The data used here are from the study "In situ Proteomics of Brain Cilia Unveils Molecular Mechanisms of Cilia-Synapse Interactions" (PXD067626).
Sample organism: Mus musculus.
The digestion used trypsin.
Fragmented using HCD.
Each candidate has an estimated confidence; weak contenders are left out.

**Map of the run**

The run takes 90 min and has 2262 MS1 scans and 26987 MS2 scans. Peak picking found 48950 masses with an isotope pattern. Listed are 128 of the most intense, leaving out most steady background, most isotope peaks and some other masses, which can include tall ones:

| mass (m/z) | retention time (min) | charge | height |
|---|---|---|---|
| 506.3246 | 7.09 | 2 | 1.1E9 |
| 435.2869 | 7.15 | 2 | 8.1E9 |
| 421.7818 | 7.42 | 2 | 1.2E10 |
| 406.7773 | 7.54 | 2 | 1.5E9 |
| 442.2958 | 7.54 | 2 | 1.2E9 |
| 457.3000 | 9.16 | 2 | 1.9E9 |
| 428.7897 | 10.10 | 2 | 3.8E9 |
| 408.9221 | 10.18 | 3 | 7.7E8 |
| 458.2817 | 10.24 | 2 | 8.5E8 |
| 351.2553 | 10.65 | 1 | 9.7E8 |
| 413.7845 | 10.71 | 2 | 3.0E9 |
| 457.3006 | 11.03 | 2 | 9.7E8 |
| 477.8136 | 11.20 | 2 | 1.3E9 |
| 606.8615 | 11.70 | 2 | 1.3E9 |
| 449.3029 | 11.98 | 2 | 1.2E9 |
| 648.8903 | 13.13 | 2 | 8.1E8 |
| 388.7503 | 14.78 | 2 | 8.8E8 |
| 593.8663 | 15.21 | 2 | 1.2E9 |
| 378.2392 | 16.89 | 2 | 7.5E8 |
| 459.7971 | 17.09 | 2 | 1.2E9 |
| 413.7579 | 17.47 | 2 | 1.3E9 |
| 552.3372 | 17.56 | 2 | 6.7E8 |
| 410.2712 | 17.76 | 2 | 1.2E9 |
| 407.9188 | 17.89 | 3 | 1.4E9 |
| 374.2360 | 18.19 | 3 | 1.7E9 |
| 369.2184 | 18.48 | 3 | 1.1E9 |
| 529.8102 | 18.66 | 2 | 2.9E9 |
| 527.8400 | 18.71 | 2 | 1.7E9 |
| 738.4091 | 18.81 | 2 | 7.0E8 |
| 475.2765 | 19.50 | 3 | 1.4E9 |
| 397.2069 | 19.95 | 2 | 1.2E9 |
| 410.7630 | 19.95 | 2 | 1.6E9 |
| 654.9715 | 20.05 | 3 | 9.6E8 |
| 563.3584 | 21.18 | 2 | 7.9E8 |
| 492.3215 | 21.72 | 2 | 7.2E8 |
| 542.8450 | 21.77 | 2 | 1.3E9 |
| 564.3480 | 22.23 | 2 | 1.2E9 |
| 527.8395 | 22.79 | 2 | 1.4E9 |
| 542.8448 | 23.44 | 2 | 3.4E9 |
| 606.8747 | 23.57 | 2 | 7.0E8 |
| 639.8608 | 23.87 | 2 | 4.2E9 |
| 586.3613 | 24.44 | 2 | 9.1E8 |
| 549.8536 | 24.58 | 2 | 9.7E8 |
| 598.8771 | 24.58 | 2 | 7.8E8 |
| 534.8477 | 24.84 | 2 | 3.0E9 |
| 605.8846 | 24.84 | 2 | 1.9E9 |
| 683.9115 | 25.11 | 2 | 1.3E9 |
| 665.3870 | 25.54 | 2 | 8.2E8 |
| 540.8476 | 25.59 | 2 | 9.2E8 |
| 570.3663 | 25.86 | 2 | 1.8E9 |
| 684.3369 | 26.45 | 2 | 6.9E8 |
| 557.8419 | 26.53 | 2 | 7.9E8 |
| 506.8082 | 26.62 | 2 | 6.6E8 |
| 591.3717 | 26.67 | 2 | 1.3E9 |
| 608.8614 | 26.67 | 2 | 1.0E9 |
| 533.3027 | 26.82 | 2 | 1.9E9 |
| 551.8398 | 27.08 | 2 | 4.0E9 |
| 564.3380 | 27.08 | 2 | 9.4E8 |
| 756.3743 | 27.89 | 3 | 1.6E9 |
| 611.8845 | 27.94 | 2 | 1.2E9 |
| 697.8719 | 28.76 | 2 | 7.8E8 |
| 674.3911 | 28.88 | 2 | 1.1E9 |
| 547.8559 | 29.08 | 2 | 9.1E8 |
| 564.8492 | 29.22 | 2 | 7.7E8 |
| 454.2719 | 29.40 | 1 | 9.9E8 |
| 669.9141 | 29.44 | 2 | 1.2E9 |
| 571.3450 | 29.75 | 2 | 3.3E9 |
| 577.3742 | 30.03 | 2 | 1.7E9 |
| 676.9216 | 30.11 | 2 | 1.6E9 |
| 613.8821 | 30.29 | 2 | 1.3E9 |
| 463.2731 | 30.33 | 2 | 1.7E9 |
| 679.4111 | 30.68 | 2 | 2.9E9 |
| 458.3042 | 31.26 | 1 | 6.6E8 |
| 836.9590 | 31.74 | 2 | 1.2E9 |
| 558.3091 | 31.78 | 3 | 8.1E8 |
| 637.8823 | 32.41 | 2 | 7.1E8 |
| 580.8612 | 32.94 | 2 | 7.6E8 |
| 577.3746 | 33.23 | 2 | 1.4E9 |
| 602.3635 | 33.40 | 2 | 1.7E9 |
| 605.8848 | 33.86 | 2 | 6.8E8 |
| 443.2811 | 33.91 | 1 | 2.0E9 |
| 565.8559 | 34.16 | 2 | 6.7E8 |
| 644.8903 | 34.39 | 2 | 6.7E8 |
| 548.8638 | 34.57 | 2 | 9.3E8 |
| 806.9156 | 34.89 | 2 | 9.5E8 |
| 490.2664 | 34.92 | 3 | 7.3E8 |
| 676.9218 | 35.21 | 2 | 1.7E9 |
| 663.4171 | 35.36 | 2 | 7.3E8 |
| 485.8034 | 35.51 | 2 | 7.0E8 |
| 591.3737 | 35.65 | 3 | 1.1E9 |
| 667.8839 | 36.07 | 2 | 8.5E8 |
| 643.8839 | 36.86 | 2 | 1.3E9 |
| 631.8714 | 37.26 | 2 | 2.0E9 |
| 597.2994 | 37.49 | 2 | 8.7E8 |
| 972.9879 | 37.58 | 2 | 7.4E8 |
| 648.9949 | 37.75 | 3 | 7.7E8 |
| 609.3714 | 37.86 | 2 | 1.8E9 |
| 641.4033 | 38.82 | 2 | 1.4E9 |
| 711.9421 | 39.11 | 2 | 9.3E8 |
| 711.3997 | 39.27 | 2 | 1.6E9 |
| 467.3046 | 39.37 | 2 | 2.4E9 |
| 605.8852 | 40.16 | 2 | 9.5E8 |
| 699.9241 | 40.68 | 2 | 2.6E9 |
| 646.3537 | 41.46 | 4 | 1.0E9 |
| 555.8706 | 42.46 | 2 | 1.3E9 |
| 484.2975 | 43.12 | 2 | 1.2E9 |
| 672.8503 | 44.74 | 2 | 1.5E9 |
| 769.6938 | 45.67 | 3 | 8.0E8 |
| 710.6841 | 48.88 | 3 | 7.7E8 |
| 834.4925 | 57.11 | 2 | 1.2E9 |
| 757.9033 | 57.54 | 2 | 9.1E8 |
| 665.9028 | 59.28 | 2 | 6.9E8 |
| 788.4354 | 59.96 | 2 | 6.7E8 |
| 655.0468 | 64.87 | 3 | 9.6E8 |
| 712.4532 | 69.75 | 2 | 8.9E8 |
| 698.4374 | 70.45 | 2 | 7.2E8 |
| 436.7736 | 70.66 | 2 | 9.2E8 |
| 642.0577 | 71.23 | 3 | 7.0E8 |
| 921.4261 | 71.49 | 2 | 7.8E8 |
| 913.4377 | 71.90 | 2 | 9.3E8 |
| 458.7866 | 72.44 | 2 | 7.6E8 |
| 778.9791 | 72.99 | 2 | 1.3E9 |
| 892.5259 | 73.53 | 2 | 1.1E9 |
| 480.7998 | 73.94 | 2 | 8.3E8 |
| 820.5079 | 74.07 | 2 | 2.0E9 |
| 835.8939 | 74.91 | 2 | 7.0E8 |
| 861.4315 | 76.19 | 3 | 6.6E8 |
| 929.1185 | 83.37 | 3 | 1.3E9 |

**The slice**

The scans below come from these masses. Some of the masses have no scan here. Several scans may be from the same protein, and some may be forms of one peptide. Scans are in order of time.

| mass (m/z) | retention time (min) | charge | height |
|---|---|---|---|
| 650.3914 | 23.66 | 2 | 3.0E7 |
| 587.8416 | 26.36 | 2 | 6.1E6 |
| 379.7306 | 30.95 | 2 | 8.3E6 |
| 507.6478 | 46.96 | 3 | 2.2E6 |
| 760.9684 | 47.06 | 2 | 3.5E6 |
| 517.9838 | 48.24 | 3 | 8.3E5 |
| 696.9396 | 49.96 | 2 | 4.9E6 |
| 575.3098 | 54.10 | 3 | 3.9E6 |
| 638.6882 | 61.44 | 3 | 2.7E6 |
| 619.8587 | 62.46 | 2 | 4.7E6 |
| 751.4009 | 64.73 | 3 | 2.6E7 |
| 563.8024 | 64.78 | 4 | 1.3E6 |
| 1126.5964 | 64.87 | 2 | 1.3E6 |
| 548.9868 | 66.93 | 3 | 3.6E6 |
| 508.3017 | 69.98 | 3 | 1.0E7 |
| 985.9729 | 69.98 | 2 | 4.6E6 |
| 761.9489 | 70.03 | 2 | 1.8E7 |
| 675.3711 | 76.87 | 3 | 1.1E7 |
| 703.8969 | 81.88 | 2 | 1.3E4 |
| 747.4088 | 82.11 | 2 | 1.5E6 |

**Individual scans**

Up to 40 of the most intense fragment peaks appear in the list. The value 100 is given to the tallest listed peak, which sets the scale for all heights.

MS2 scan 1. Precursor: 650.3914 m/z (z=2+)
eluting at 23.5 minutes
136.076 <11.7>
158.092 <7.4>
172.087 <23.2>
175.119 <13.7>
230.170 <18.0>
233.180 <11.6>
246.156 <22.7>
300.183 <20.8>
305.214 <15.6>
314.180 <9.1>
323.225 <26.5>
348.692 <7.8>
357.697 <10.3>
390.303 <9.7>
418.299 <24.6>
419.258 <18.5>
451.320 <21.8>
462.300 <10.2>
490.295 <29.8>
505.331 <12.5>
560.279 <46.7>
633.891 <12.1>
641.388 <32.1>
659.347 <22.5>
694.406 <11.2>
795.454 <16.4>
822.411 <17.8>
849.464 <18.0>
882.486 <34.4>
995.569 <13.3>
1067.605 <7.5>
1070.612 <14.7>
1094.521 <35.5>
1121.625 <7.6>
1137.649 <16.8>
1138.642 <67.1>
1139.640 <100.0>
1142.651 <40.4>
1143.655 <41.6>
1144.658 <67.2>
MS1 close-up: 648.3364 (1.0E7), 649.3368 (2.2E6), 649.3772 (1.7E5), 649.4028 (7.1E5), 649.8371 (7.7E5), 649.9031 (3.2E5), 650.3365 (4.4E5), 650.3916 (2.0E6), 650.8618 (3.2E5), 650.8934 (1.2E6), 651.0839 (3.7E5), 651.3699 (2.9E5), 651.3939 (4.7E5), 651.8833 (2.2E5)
Best match: [+304.2071]-LSTGGEK[+304.2071]
P(correct): 0.80
Also possible: [+304.2071]-ISGASEK[+304.2071], 0.15
More than one peptide fits the precursor and some of the fragments.
Ions assigned under the best match:
mz,ion
882.486,y(6)
641.388,parent-H2O++
418.299,b(1)
451.320,y(1)
849.464,b(6)
795.454,y(5)
305.214,intact tag
505.331,b(2)
694.406,y(4)
390.303,a(1)

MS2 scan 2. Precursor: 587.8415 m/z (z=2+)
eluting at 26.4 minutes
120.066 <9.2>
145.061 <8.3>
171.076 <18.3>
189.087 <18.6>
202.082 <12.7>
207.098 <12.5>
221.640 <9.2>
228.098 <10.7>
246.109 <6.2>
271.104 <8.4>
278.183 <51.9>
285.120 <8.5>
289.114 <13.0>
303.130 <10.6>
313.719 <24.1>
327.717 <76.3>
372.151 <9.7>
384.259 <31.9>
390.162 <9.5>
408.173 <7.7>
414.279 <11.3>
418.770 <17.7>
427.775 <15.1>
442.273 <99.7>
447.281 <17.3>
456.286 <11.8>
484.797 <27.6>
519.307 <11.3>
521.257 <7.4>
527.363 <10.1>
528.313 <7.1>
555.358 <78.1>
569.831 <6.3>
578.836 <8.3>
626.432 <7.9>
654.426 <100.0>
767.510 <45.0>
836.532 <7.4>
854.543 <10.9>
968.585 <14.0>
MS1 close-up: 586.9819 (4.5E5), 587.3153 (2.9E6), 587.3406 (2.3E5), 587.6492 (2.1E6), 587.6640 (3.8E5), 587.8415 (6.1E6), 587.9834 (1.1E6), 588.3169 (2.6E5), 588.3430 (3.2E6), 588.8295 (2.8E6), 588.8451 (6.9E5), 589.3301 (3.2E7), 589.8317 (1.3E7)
Best match: [+304.2071]-HIVLSGGST
P(correct): 0.99
Ions assigned:
mz,ion
654.426,b(3)
442.273,b(1)
555.358,b(2)
767.510,b(4)
384.259,b(4)++
484.797,b(7)++
189.087,y(2)-H2O
418.770,b(5)-H2O++
447.281,b(6)-H2O++
427.775,b(5)++
968.585,b(7)
289.114,int(SGGS)
202.082,int(SGG)
207.098,y(2)
456.286,b(6)++
519.307,b(8)-H2O++
414.279,a(1)
854.543,b(5)
303.130,y(4)-H2O
527.363,a(2)
390.162,y(5)-H2O
120.066,y(1)
145.061,int(SG)
578.836,parent-H2O++
626.432,a(3)
408.173,y(5)
521.257,y(6)
836.532,b(5)-H2O
528.313,b(8)++
246.109,y(3)-H2O

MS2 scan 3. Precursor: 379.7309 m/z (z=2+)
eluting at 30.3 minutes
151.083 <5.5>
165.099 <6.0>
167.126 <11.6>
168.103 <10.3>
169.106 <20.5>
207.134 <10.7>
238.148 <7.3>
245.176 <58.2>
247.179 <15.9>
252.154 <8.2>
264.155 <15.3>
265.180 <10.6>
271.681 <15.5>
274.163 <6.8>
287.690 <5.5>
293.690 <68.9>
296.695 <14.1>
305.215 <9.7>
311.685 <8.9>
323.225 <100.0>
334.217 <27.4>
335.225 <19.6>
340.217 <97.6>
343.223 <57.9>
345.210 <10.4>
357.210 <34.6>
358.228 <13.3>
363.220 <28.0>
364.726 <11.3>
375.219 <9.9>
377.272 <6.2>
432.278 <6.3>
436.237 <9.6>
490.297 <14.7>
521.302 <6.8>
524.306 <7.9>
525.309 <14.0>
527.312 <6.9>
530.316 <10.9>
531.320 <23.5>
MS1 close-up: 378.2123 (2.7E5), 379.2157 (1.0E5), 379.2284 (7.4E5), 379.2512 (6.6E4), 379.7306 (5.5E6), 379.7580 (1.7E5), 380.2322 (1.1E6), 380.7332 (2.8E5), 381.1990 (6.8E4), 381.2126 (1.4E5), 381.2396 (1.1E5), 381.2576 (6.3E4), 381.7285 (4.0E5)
Best match: none found

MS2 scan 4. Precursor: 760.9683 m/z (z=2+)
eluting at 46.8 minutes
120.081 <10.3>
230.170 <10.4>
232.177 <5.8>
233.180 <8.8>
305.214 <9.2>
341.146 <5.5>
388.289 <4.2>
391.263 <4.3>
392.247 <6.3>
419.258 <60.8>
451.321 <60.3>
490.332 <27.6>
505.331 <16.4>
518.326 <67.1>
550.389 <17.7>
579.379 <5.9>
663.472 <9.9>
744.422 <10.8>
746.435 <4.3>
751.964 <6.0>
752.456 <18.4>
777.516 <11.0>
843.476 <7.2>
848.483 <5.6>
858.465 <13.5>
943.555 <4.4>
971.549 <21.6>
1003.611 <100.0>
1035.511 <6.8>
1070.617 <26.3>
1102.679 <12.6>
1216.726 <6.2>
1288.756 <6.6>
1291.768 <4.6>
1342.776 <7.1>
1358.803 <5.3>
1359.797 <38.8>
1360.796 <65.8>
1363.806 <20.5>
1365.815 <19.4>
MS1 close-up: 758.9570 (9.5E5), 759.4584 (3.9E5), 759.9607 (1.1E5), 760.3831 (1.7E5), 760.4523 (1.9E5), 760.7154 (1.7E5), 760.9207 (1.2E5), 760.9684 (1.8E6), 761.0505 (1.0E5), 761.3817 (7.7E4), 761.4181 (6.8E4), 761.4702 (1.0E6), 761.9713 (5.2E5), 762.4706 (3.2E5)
Best match: [+304.2071]-NVPENLVK[+304.2071]
P(correct): 0.99
Ions assigned:
mz,ion
1003.611,y(6)
518.326,b(2)
419.258,b(1)
451.321,y(1)
490.332,a(2)
1070.617,b(7)
971.549,b(6)
752.456,parent-NH3++
550.389,y(2)
858.465,b(5)
1102.679,y(7)
777.516,y(4)
744.422,b(4)
663.472,y(3)
305.214,intact tag
751.964,parent-H2O++
341.146,int(PEN)
943.555,a(6)
391.263,a(1)

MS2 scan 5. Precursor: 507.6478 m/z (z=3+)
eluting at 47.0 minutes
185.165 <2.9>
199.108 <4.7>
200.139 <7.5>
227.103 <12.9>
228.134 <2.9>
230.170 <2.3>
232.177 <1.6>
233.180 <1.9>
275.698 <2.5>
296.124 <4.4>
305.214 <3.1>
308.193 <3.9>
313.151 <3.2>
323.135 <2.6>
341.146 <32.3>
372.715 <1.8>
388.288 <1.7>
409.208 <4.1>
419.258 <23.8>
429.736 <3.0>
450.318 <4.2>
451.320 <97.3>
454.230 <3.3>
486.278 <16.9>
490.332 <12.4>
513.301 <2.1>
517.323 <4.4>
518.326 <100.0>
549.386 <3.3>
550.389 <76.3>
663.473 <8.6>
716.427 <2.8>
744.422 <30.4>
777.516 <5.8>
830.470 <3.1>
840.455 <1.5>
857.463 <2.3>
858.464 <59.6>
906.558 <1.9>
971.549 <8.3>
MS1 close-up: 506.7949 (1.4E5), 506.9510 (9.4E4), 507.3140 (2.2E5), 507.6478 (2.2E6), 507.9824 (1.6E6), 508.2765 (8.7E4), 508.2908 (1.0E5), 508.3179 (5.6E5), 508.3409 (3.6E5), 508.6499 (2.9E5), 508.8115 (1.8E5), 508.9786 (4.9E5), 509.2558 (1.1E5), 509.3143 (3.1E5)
The same neutral mass as scan 4, in a different charge state and at about the same time. Recurring here: that scan's b(2), b(4), b(5), b(6), y(1), y(2), y(3) and y(4).
Best match: [+304.2071]-NVPENLVK[+304.2071]
P(correct): 0.99
Ions assigned:
mz,ion
518.326,b(2)
451.320,y(1)
550.389,y(2)
858.464,b(5)
341.146,int(PEN)
744.422,b(4)
419.258,b(1)
227.103,int(PE)
490.332,a(2)
663.473,y(3)
971.549,b(6)
200.139,int(NL-CO)
777.516,y(4)
199.108,int(PE-CO)
454.230,int(PENL)
305.214,intact tag
830.470,a(5)
228.134,int(NL)
716.427,a(4)
323.135,int(PEN-H2O)
275.698,y(2)++
906.558,y(5)
840.455,b(5)-H2O

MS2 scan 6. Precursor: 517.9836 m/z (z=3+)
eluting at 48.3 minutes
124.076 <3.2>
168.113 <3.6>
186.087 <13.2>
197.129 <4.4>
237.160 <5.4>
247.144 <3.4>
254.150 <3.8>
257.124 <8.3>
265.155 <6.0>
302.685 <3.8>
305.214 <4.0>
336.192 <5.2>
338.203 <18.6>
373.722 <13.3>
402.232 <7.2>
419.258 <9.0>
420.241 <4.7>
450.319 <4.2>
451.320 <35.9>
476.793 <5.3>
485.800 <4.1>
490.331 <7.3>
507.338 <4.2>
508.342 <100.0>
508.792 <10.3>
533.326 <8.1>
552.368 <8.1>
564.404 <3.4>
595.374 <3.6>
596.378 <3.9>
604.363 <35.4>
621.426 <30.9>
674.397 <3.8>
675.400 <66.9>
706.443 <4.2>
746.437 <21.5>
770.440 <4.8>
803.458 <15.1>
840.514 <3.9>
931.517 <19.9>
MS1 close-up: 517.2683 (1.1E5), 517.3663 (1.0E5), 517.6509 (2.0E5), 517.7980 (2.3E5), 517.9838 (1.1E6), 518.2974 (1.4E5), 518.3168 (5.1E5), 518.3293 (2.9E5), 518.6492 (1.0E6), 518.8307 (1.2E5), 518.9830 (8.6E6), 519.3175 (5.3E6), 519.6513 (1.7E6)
Best match: [+304.2071]-DLAAAGQLGK[+304.2071]
P(correct): 0.99
Ions assigned:
mz,ion
508.342,y(2)
675.400,b(4)
451.320,y(1)
604.363,b(3)
621.426,y(3)
746.437,b(5)
931.517,b(7)
803.458,b(6)
186.087,int(GQ)
257.124,int(AGQ)
533.326,b(2)
490.331,y(2)-H2O
420.241,b(1)
305.214,intact tag

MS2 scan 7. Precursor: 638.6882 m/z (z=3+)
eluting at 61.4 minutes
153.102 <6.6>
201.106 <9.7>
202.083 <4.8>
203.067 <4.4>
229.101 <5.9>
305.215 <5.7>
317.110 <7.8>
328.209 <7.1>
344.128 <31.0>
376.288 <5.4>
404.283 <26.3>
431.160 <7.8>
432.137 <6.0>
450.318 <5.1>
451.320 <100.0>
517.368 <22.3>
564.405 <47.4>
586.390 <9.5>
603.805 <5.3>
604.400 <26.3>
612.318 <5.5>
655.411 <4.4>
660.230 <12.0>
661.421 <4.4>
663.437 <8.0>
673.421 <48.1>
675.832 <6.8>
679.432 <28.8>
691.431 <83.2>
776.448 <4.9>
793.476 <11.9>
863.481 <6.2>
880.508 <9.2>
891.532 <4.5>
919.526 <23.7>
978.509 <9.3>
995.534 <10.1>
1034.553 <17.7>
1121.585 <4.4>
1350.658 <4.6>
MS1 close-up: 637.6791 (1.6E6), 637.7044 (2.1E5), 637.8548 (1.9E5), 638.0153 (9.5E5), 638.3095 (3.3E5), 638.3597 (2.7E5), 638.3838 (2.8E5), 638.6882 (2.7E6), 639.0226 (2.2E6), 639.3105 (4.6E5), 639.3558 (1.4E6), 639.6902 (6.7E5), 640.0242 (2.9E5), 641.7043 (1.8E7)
Best match: [+304.2071]-VLSSPMDSNDLK[+304.2071]
P(correct): 0.99
Ions assigned:
mz,ion
451.320,y(1)
691.431,b(4)
673.421,b(4)-H2O
564.405,y(2)
344.128,int(PMD)
679.432,y(3)
404.283,b(1)
604.400,b(3)
919.526,b(6)
517.368,b(2)
1034.553,b(7)
660.230,int(PMDSND)
793.476,y(4)
995.534,y(6)
201.106,int(PM-CO)
586.390,b(3)-H2O
978.509,y(6)-NH3
880.508,y(5)
663.437,a(4)
431.160,int(SPMD)
317.110,int(DSN)
863.481,y(5)-NH3
432.137,int(DSND)
229.101,int(PM)
305.215,intact tag
612.318,y(8)++
376.288,a(1)
603.805,y(8)-NH3++
776.448,y(4)-NH3
202.083,int(SN)
1350.658,b(10)
891.532,a(6)
203.067,int(DS)
661.421,y(3)-H2O
1121.585,b(8)

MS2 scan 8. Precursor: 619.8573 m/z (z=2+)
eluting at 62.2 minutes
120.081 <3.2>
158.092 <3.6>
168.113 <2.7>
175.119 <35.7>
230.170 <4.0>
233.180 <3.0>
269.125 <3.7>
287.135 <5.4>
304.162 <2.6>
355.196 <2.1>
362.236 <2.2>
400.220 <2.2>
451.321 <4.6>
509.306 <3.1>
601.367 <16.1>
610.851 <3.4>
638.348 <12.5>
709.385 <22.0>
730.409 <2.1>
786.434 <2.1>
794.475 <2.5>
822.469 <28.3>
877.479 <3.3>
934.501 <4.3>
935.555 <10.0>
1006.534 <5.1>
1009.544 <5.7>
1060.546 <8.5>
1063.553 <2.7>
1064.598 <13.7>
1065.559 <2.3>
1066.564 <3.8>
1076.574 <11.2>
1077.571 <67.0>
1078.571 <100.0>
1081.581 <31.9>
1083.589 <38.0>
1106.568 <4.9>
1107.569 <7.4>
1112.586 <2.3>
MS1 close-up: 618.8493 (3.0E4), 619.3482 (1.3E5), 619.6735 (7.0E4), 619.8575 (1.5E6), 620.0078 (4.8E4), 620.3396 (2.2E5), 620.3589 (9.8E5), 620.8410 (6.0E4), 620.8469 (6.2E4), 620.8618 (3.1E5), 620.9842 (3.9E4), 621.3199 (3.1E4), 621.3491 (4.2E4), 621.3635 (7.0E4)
Best match: [+304.2071]-GFEALIER
P(correct): 0.99
Ions assigned:
mz,ion
175.119,y(1)
822.469,b(5)
709.385,b(4)
601.367,y(5)
1064.598,b(7)
638.348,b(3)
935.555,b(6)
287.135,y(2)-NH3
158.092,y(1)-NH3
610.851,parent-H2O++
877.479,y(7)
120.081,imm(F)
509.306,b(2)
304.162,y(2)
794.475,a(5)
362.236,b(1)
400.220,y(3)-NH3
730.409,y(6)

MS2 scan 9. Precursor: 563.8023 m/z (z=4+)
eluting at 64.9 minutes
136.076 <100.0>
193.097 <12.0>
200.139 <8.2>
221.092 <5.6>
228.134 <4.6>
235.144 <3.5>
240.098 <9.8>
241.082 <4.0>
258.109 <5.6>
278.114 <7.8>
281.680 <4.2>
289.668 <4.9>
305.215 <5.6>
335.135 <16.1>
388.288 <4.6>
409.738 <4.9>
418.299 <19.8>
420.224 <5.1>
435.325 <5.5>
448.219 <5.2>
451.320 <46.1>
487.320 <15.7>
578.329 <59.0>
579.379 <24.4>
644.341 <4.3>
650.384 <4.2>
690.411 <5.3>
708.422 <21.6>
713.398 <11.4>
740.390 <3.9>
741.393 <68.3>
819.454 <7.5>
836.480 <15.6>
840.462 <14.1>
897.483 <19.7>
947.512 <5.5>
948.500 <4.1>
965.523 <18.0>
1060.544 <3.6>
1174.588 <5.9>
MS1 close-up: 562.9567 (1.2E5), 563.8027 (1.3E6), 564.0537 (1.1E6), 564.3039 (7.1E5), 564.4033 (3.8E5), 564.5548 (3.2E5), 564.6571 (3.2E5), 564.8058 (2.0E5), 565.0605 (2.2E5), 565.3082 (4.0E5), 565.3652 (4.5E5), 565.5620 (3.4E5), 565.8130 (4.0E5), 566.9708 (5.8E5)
Best match: [+304.2071]-LC[+57.0215]YVGYNIEQEQK[+304.2071]
P(correct): 0.99
Ions assigned:
mz,ion
136.076,imm(Y)
741.393,b(3)
578.329,b(2)
451.320,y(1)
579.379,y(2)
708.422,y(3)
418.299,b(1)
897.483,b(5)
965.523,y(5)
335.135,int(GYN)
836.480,y(4)
840.462,b(4)
193.097,int(GY-CO)
713.398,a(3)
240.098,int(EQ-H2O)
200.139,int(NI-CO)
278.114,int(YN)
819.454,y(4)-NH3
1174.588,b(7)
221.092,int(GY)
258.109,int(EQ)
305.215,intact tag
947.512,y(5)-H2O
690.411,y(3)-H2O
448.219,int(GYNI)
409.738,y(4)-H2O++
228.134,int(NI)
281.680,y(2)-NH3++
948.500,y(5)-NH3
1060.544,b(6)

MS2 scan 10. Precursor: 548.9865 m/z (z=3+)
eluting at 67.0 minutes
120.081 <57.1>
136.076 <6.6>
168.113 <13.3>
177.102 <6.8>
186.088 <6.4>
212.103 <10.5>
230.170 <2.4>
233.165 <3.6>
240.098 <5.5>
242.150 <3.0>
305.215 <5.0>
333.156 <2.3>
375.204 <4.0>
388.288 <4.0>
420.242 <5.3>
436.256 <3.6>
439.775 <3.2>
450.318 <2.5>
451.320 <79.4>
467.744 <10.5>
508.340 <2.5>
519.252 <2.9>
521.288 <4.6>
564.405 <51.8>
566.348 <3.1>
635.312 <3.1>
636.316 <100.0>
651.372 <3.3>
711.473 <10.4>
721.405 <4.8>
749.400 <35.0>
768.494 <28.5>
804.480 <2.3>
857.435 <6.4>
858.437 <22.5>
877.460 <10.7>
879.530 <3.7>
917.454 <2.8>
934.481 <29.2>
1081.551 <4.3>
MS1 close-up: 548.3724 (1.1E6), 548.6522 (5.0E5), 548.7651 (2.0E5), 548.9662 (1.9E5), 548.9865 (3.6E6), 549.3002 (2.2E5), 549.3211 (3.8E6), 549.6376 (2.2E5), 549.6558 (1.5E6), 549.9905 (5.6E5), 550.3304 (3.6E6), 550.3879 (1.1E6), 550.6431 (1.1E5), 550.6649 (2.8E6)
Best match: [+304.2071]-DTDIQGFLK[+304.2071]
P(correct): 0.99
Ions assigned:
mz,ion
636.316,b(3)
451.320,y(1)
120.081,imm(F)
564.405,y(2)
749.400,b(4)
934.481,b(6)
768.494,y(4)
877.460,b(5)
711.473,y(3)
186.088,int(QG)
420.242,b(1)
305.215,intact tag
721.405,a(4)
521.288,b(2)
1081.551,b(7)
879.530,y(5)-NH3
242.150,int(IQ)
917.454,b(6)-NH3
333.156,int(QGF)

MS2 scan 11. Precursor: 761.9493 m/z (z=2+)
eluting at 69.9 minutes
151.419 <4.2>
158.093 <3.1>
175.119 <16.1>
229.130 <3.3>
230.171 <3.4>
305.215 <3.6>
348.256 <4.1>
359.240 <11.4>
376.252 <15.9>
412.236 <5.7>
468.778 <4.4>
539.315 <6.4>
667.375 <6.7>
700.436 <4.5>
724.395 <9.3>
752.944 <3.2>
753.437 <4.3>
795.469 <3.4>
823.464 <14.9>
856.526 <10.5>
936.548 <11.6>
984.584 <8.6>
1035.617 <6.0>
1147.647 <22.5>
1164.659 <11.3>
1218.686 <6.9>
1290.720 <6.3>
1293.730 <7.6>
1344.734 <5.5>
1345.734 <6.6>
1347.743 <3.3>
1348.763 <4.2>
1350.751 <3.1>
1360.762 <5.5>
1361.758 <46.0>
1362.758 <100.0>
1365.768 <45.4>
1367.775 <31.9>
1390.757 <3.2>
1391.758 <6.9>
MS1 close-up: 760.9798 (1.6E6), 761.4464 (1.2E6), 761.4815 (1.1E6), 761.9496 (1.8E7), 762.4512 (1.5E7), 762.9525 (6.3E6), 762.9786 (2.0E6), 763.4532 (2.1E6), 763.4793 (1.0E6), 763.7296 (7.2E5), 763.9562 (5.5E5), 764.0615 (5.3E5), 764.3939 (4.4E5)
Best match: [+304.2071]-AYQGVLVELAR
P(correct): 0.99
Ions assigned:
mz,ion
1147.647,y(10)
175.119,y(1)
376.252,b(1)
823.464,b(5)
936.548,b(6)
359.240,y(3)
1164.659,b(8)
856.526,y(8)
724.395,b(4)
984.584,y(9)
667.375,b(3)
539.315,b(2)
1035.617,b(7)
700.436,y(6)
753.437,parent-NH3++
348.256,a(1)
305.215,intact tag
795.469,a(5)
229.130,y(2)-NH3
752.944,parent-H2O++
158.093,y(1)-NH3

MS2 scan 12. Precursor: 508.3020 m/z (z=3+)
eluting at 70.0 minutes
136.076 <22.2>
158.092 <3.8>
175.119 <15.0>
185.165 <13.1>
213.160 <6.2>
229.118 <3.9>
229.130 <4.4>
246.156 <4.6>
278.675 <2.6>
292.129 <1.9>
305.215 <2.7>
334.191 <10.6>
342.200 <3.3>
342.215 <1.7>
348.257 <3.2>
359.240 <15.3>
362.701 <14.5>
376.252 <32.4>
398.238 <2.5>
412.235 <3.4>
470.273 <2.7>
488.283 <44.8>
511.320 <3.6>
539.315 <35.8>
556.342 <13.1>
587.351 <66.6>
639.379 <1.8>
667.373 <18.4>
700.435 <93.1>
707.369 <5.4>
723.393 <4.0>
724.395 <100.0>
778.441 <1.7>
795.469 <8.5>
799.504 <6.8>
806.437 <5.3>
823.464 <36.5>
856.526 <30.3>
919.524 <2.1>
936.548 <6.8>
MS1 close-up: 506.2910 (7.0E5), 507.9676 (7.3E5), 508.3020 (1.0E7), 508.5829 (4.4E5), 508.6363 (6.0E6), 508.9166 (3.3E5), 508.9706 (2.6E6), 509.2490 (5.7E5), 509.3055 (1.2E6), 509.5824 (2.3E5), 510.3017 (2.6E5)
Same neutral mass as scan 11, at another charge and at about the same time. Recurring here: scan 11's b(3), b(4), b(5), b(6), y(1), y(3), y(6) and y(8).
Best match: [+304.2071]-AYQGVLVELAR
P(correct): 0.99
Ions assigned:
mz,ion
724.395,b(4)
700.435,y(6)
587.351,y(5)
488.283,y(4)
823.464,b(5)
539.315,b(2)
376.252,b(1)
856.526,y(8)
136.076,imm(Y)
667.373,b(3)
359.240,y(3)
175.119,y(1)
185.165,int(VL-CO)
795.469,a(5)
799.504,y(7)
936.548,b(6)
213.160,int(VL)
707.369,b(4)-NH3
806.437,b(5)-NH3
246.156,y(2)
229.130,y(2)-NH3
229.118,int(VE)
158.092,y(1)-NH3
511.320,a(2)
342.200,int(LVE)
348.257,a(1)
470.273,y(4)-H2O
305.215,intact tag
398.238,int(QGVL)
919.524,b(6)-NH3
292.129,int(YQ)
639.379,a(3)
342.215,y(3)-NH3

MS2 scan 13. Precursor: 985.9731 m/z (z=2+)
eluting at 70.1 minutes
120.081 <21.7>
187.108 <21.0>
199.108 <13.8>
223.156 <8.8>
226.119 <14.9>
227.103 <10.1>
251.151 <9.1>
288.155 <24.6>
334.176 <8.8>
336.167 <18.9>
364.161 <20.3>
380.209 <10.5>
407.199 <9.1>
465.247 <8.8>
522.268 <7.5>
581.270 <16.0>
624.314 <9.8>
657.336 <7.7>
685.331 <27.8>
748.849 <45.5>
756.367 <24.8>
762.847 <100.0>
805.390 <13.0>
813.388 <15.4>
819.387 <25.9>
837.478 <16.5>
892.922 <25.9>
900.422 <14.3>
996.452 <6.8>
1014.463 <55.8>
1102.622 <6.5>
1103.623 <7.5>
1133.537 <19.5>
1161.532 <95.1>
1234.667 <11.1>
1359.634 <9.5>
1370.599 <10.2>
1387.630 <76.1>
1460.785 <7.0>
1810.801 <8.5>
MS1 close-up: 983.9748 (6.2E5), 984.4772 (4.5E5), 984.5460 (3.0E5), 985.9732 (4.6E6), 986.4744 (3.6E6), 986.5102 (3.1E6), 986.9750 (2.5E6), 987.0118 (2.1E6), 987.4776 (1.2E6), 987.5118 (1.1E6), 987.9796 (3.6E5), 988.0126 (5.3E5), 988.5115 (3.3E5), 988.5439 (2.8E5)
Best match: [+304.2071]-C[+57.0215]GYAGSNFPEHIFPA
P(correct): 0.99
Ions assigned:
mz,ion
762.847,b(11)++
1161.532,b(8)
1387.630,b(10)
1014.463,b(7)
685.331,b(3)
892.922,b(13)++
819.387,b(12)++
756.367,b(4)
120.081,imm(F)
187.108,y(2)
364.161,int(PEH)
1133.537,a(8)
813.388,b(5)
900.422,b(6)
199.108,int(PE-CO)
1370.599,b(10)-NH3
227.103,int(PE)
624.314,int(PEHIF)
1359.634,a(10)
251.151,int(HI)
223.156,int(HI-CO)
334.176,y(3)
465.247,b(1)
657.336,a(3)
522.268,b(2)
996.452,b(7)-H2O

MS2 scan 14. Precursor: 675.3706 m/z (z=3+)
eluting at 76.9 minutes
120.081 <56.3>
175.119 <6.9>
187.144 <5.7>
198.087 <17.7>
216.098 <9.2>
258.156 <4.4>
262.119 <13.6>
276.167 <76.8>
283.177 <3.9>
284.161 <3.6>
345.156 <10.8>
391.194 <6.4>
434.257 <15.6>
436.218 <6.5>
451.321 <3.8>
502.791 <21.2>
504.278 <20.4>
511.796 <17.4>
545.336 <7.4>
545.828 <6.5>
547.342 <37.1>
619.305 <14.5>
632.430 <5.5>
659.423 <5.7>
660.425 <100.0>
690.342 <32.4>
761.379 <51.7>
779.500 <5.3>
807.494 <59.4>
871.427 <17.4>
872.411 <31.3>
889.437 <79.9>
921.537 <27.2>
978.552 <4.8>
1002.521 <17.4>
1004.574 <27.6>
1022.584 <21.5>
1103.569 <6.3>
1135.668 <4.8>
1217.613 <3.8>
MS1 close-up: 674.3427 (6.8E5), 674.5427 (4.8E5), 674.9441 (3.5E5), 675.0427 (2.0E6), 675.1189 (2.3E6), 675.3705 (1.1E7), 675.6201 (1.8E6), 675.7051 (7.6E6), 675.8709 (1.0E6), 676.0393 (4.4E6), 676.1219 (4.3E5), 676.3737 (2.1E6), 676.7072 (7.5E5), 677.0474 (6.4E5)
Best match: [+304.2071]-ELLFNTIQAADIDTR
P(correct): 0.99
Ions assigned:
mz,ion
660.425,b(3)
889.437,y(8)
276.167,y(2)
807.494,b(4)
120.081,imm(F)
761.379,y(7)
547.342,b(2)
690.342,y(6)
872.411,y(8)-NH3
1004.574,b(6)-H2O
921.537,b(5)
1022.584,b(6)
504.278,y(4)
198.087,int(NT-H2O)
1002.521,y(9)
871.427,y(8)-H2O
434.257,b(1)
619.305,y(5)
262.119,int(FN)
216.098,int(NT)
175.119,y(1)
436.218,y(8)-H2O++
391.194,y(3)
1103.569,y(10)
632.430,a(3)
779.500,a(4)
1135.668,b(7)
258.156,y(2)-H2O
1217.613,y(11)

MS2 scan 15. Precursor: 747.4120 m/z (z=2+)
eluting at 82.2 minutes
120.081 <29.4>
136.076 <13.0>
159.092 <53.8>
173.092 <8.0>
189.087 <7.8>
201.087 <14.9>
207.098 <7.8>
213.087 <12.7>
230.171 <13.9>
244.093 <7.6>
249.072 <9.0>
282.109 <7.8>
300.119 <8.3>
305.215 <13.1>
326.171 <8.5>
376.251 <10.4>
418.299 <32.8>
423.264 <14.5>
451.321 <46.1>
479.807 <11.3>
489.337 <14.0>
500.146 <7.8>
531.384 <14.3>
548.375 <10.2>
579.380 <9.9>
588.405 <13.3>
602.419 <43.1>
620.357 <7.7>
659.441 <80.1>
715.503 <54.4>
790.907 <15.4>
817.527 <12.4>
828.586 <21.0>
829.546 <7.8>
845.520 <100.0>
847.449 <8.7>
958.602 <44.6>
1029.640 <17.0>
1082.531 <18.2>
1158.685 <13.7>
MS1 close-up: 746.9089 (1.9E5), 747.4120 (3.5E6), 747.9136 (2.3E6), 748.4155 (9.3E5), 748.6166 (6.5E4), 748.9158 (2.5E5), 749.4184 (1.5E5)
Best match: [+304.2071]-ILGAWLAEETS
P(correct): 0.99
Ions assigned:
mz,ion
845.520,b(5)
659.441,b(4)
159.092,imm(W)
958.602,b(6)
418.299,b(1)
1029.640,b(7)
201.087,int(AE)
531.384,b(2)
1158.685,b(8)
588.405,b(3)
305.215,intact tag
817.527,a(5)
173.092,int(AE-CO)
189.087,y(2)-H2O
207.098,y(2)

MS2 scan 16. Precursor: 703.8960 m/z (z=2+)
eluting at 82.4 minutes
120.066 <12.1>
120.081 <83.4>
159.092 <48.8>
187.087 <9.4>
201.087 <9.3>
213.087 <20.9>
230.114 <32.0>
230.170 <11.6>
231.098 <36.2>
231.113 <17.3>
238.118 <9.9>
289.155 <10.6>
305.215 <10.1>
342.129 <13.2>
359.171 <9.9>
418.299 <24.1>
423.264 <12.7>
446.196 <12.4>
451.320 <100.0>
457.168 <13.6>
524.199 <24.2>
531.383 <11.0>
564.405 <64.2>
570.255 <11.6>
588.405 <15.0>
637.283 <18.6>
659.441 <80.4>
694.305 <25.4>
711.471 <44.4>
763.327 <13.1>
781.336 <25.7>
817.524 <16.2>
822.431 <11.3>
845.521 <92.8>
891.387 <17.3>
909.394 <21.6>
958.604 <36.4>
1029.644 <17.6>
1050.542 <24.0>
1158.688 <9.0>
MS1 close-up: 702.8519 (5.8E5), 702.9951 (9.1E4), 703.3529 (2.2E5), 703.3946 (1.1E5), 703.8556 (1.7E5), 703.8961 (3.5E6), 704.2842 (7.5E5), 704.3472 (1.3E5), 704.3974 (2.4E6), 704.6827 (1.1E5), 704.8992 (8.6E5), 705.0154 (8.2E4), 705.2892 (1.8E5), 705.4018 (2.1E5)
Relative to scan 15, the neutral mass is about 87.03 Da lighter. Shared peaks include that scan's b(1), b(2), b(3), b(4), b(5), b(6), b(7) and b(8). Shifted by that mass: scan 15's y(2) to 120.066 (y(1) here).
Best match: [+304.2071]-ILGAWLAEET
P(correct): 0.99
Ions assigned:
mz,ion
845.521,b(5)
659.441,b(4)
159.092,imm(W)
958.604,b(6)
231.098,y(2)-H2O
418.299,b(1)
1029.644,b(7)
817.524,a(5)
588.405,b(3)
120.066,y(1)
531.383,b(2)
305.215,intact tag
1158.688,b(8)

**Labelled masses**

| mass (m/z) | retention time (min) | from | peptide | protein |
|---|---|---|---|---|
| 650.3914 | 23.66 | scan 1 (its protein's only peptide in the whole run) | [+304.2071]-LSTGGEK[+304.2071] (uncertain) | Ca11, if the peptide is right (rests on one peptide) |
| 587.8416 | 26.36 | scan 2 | [+304.2071]-HIVLSGGST | Actr2 |
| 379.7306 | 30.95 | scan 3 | unknown | - |
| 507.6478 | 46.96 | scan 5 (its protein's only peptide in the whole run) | [+304.2071]-NVPENLVK[+304.2071] | Aimp2 (rests on one peptide) |
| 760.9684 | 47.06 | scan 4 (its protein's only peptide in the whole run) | [+304.2071]-NVPENLVK[+304.2071] | Aimp2 (rests on one peptide) |
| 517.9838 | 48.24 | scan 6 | [+304.2071]-DLAAAGQLGK[+304.2071] | Ncdn |
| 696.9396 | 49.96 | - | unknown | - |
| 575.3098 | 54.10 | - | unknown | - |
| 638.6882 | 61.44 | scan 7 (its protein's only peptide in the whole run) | [+304.2071]-VLSSPMDSNDLK[+304.2071] | Naxd (rests on one peptide) |
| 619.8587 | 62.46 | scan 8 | [+304.2071]-GFEALIER | Mtmr9 |
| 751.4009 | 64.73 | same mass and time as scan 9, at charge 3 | [+304.2071]-LC[+57.0215]YVGYNIEQEQK[+304.2071] | Actr2 |
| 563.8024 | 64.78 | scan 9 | [+304.2071]-LC[+57.0215]YVGYNIEQEQK[+304.2071] | Actr2 |
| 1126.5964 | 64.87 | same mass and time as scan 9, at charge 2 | [+304.2071]-LC[+57.0215]YVGYNIEQEQK[+304.2071] | Actr2 |
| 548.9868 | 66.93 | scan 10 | [+304.2071]-DTDIQGFLK[+304.2071] | Nup93 |
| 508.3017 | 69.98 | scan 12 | [+304.2071]-AYQGVLVELAR | Ncdn |
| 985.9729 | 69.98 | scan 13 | [+304.2071]-C[+57.0215]GYAGSNFPEHIFPA | Actr2 |
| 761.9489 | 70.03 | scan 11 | [+304.2071]-AYQGVLVELAR | Ncdn |
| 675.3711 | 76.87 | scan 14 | [+304.2071]-ELLFNTIQAADIDTR | Actr2 |
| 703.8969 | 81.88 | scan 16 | [+304.2071]-ILGAWLAEET | Ncdn |
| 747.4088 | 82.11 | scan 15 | [+304.2071]-ILGAWLAEETS | Ncdn |

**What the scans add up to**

- Scans 2, 9, 13 and 14: 4 peptides of Actin-related protein 2 (Actr2, P61161). These scans cover residues 20-34, 220-232, 280-294 and 300-308 of its 394 residues.
- Scans 6, 11, 12, 15 and 16: 4 peptides of Neurochondrin (Ncdn, Q9Z0E0). These scans cover residues 5-14, 398-408 and 686-696 of its 729 residues.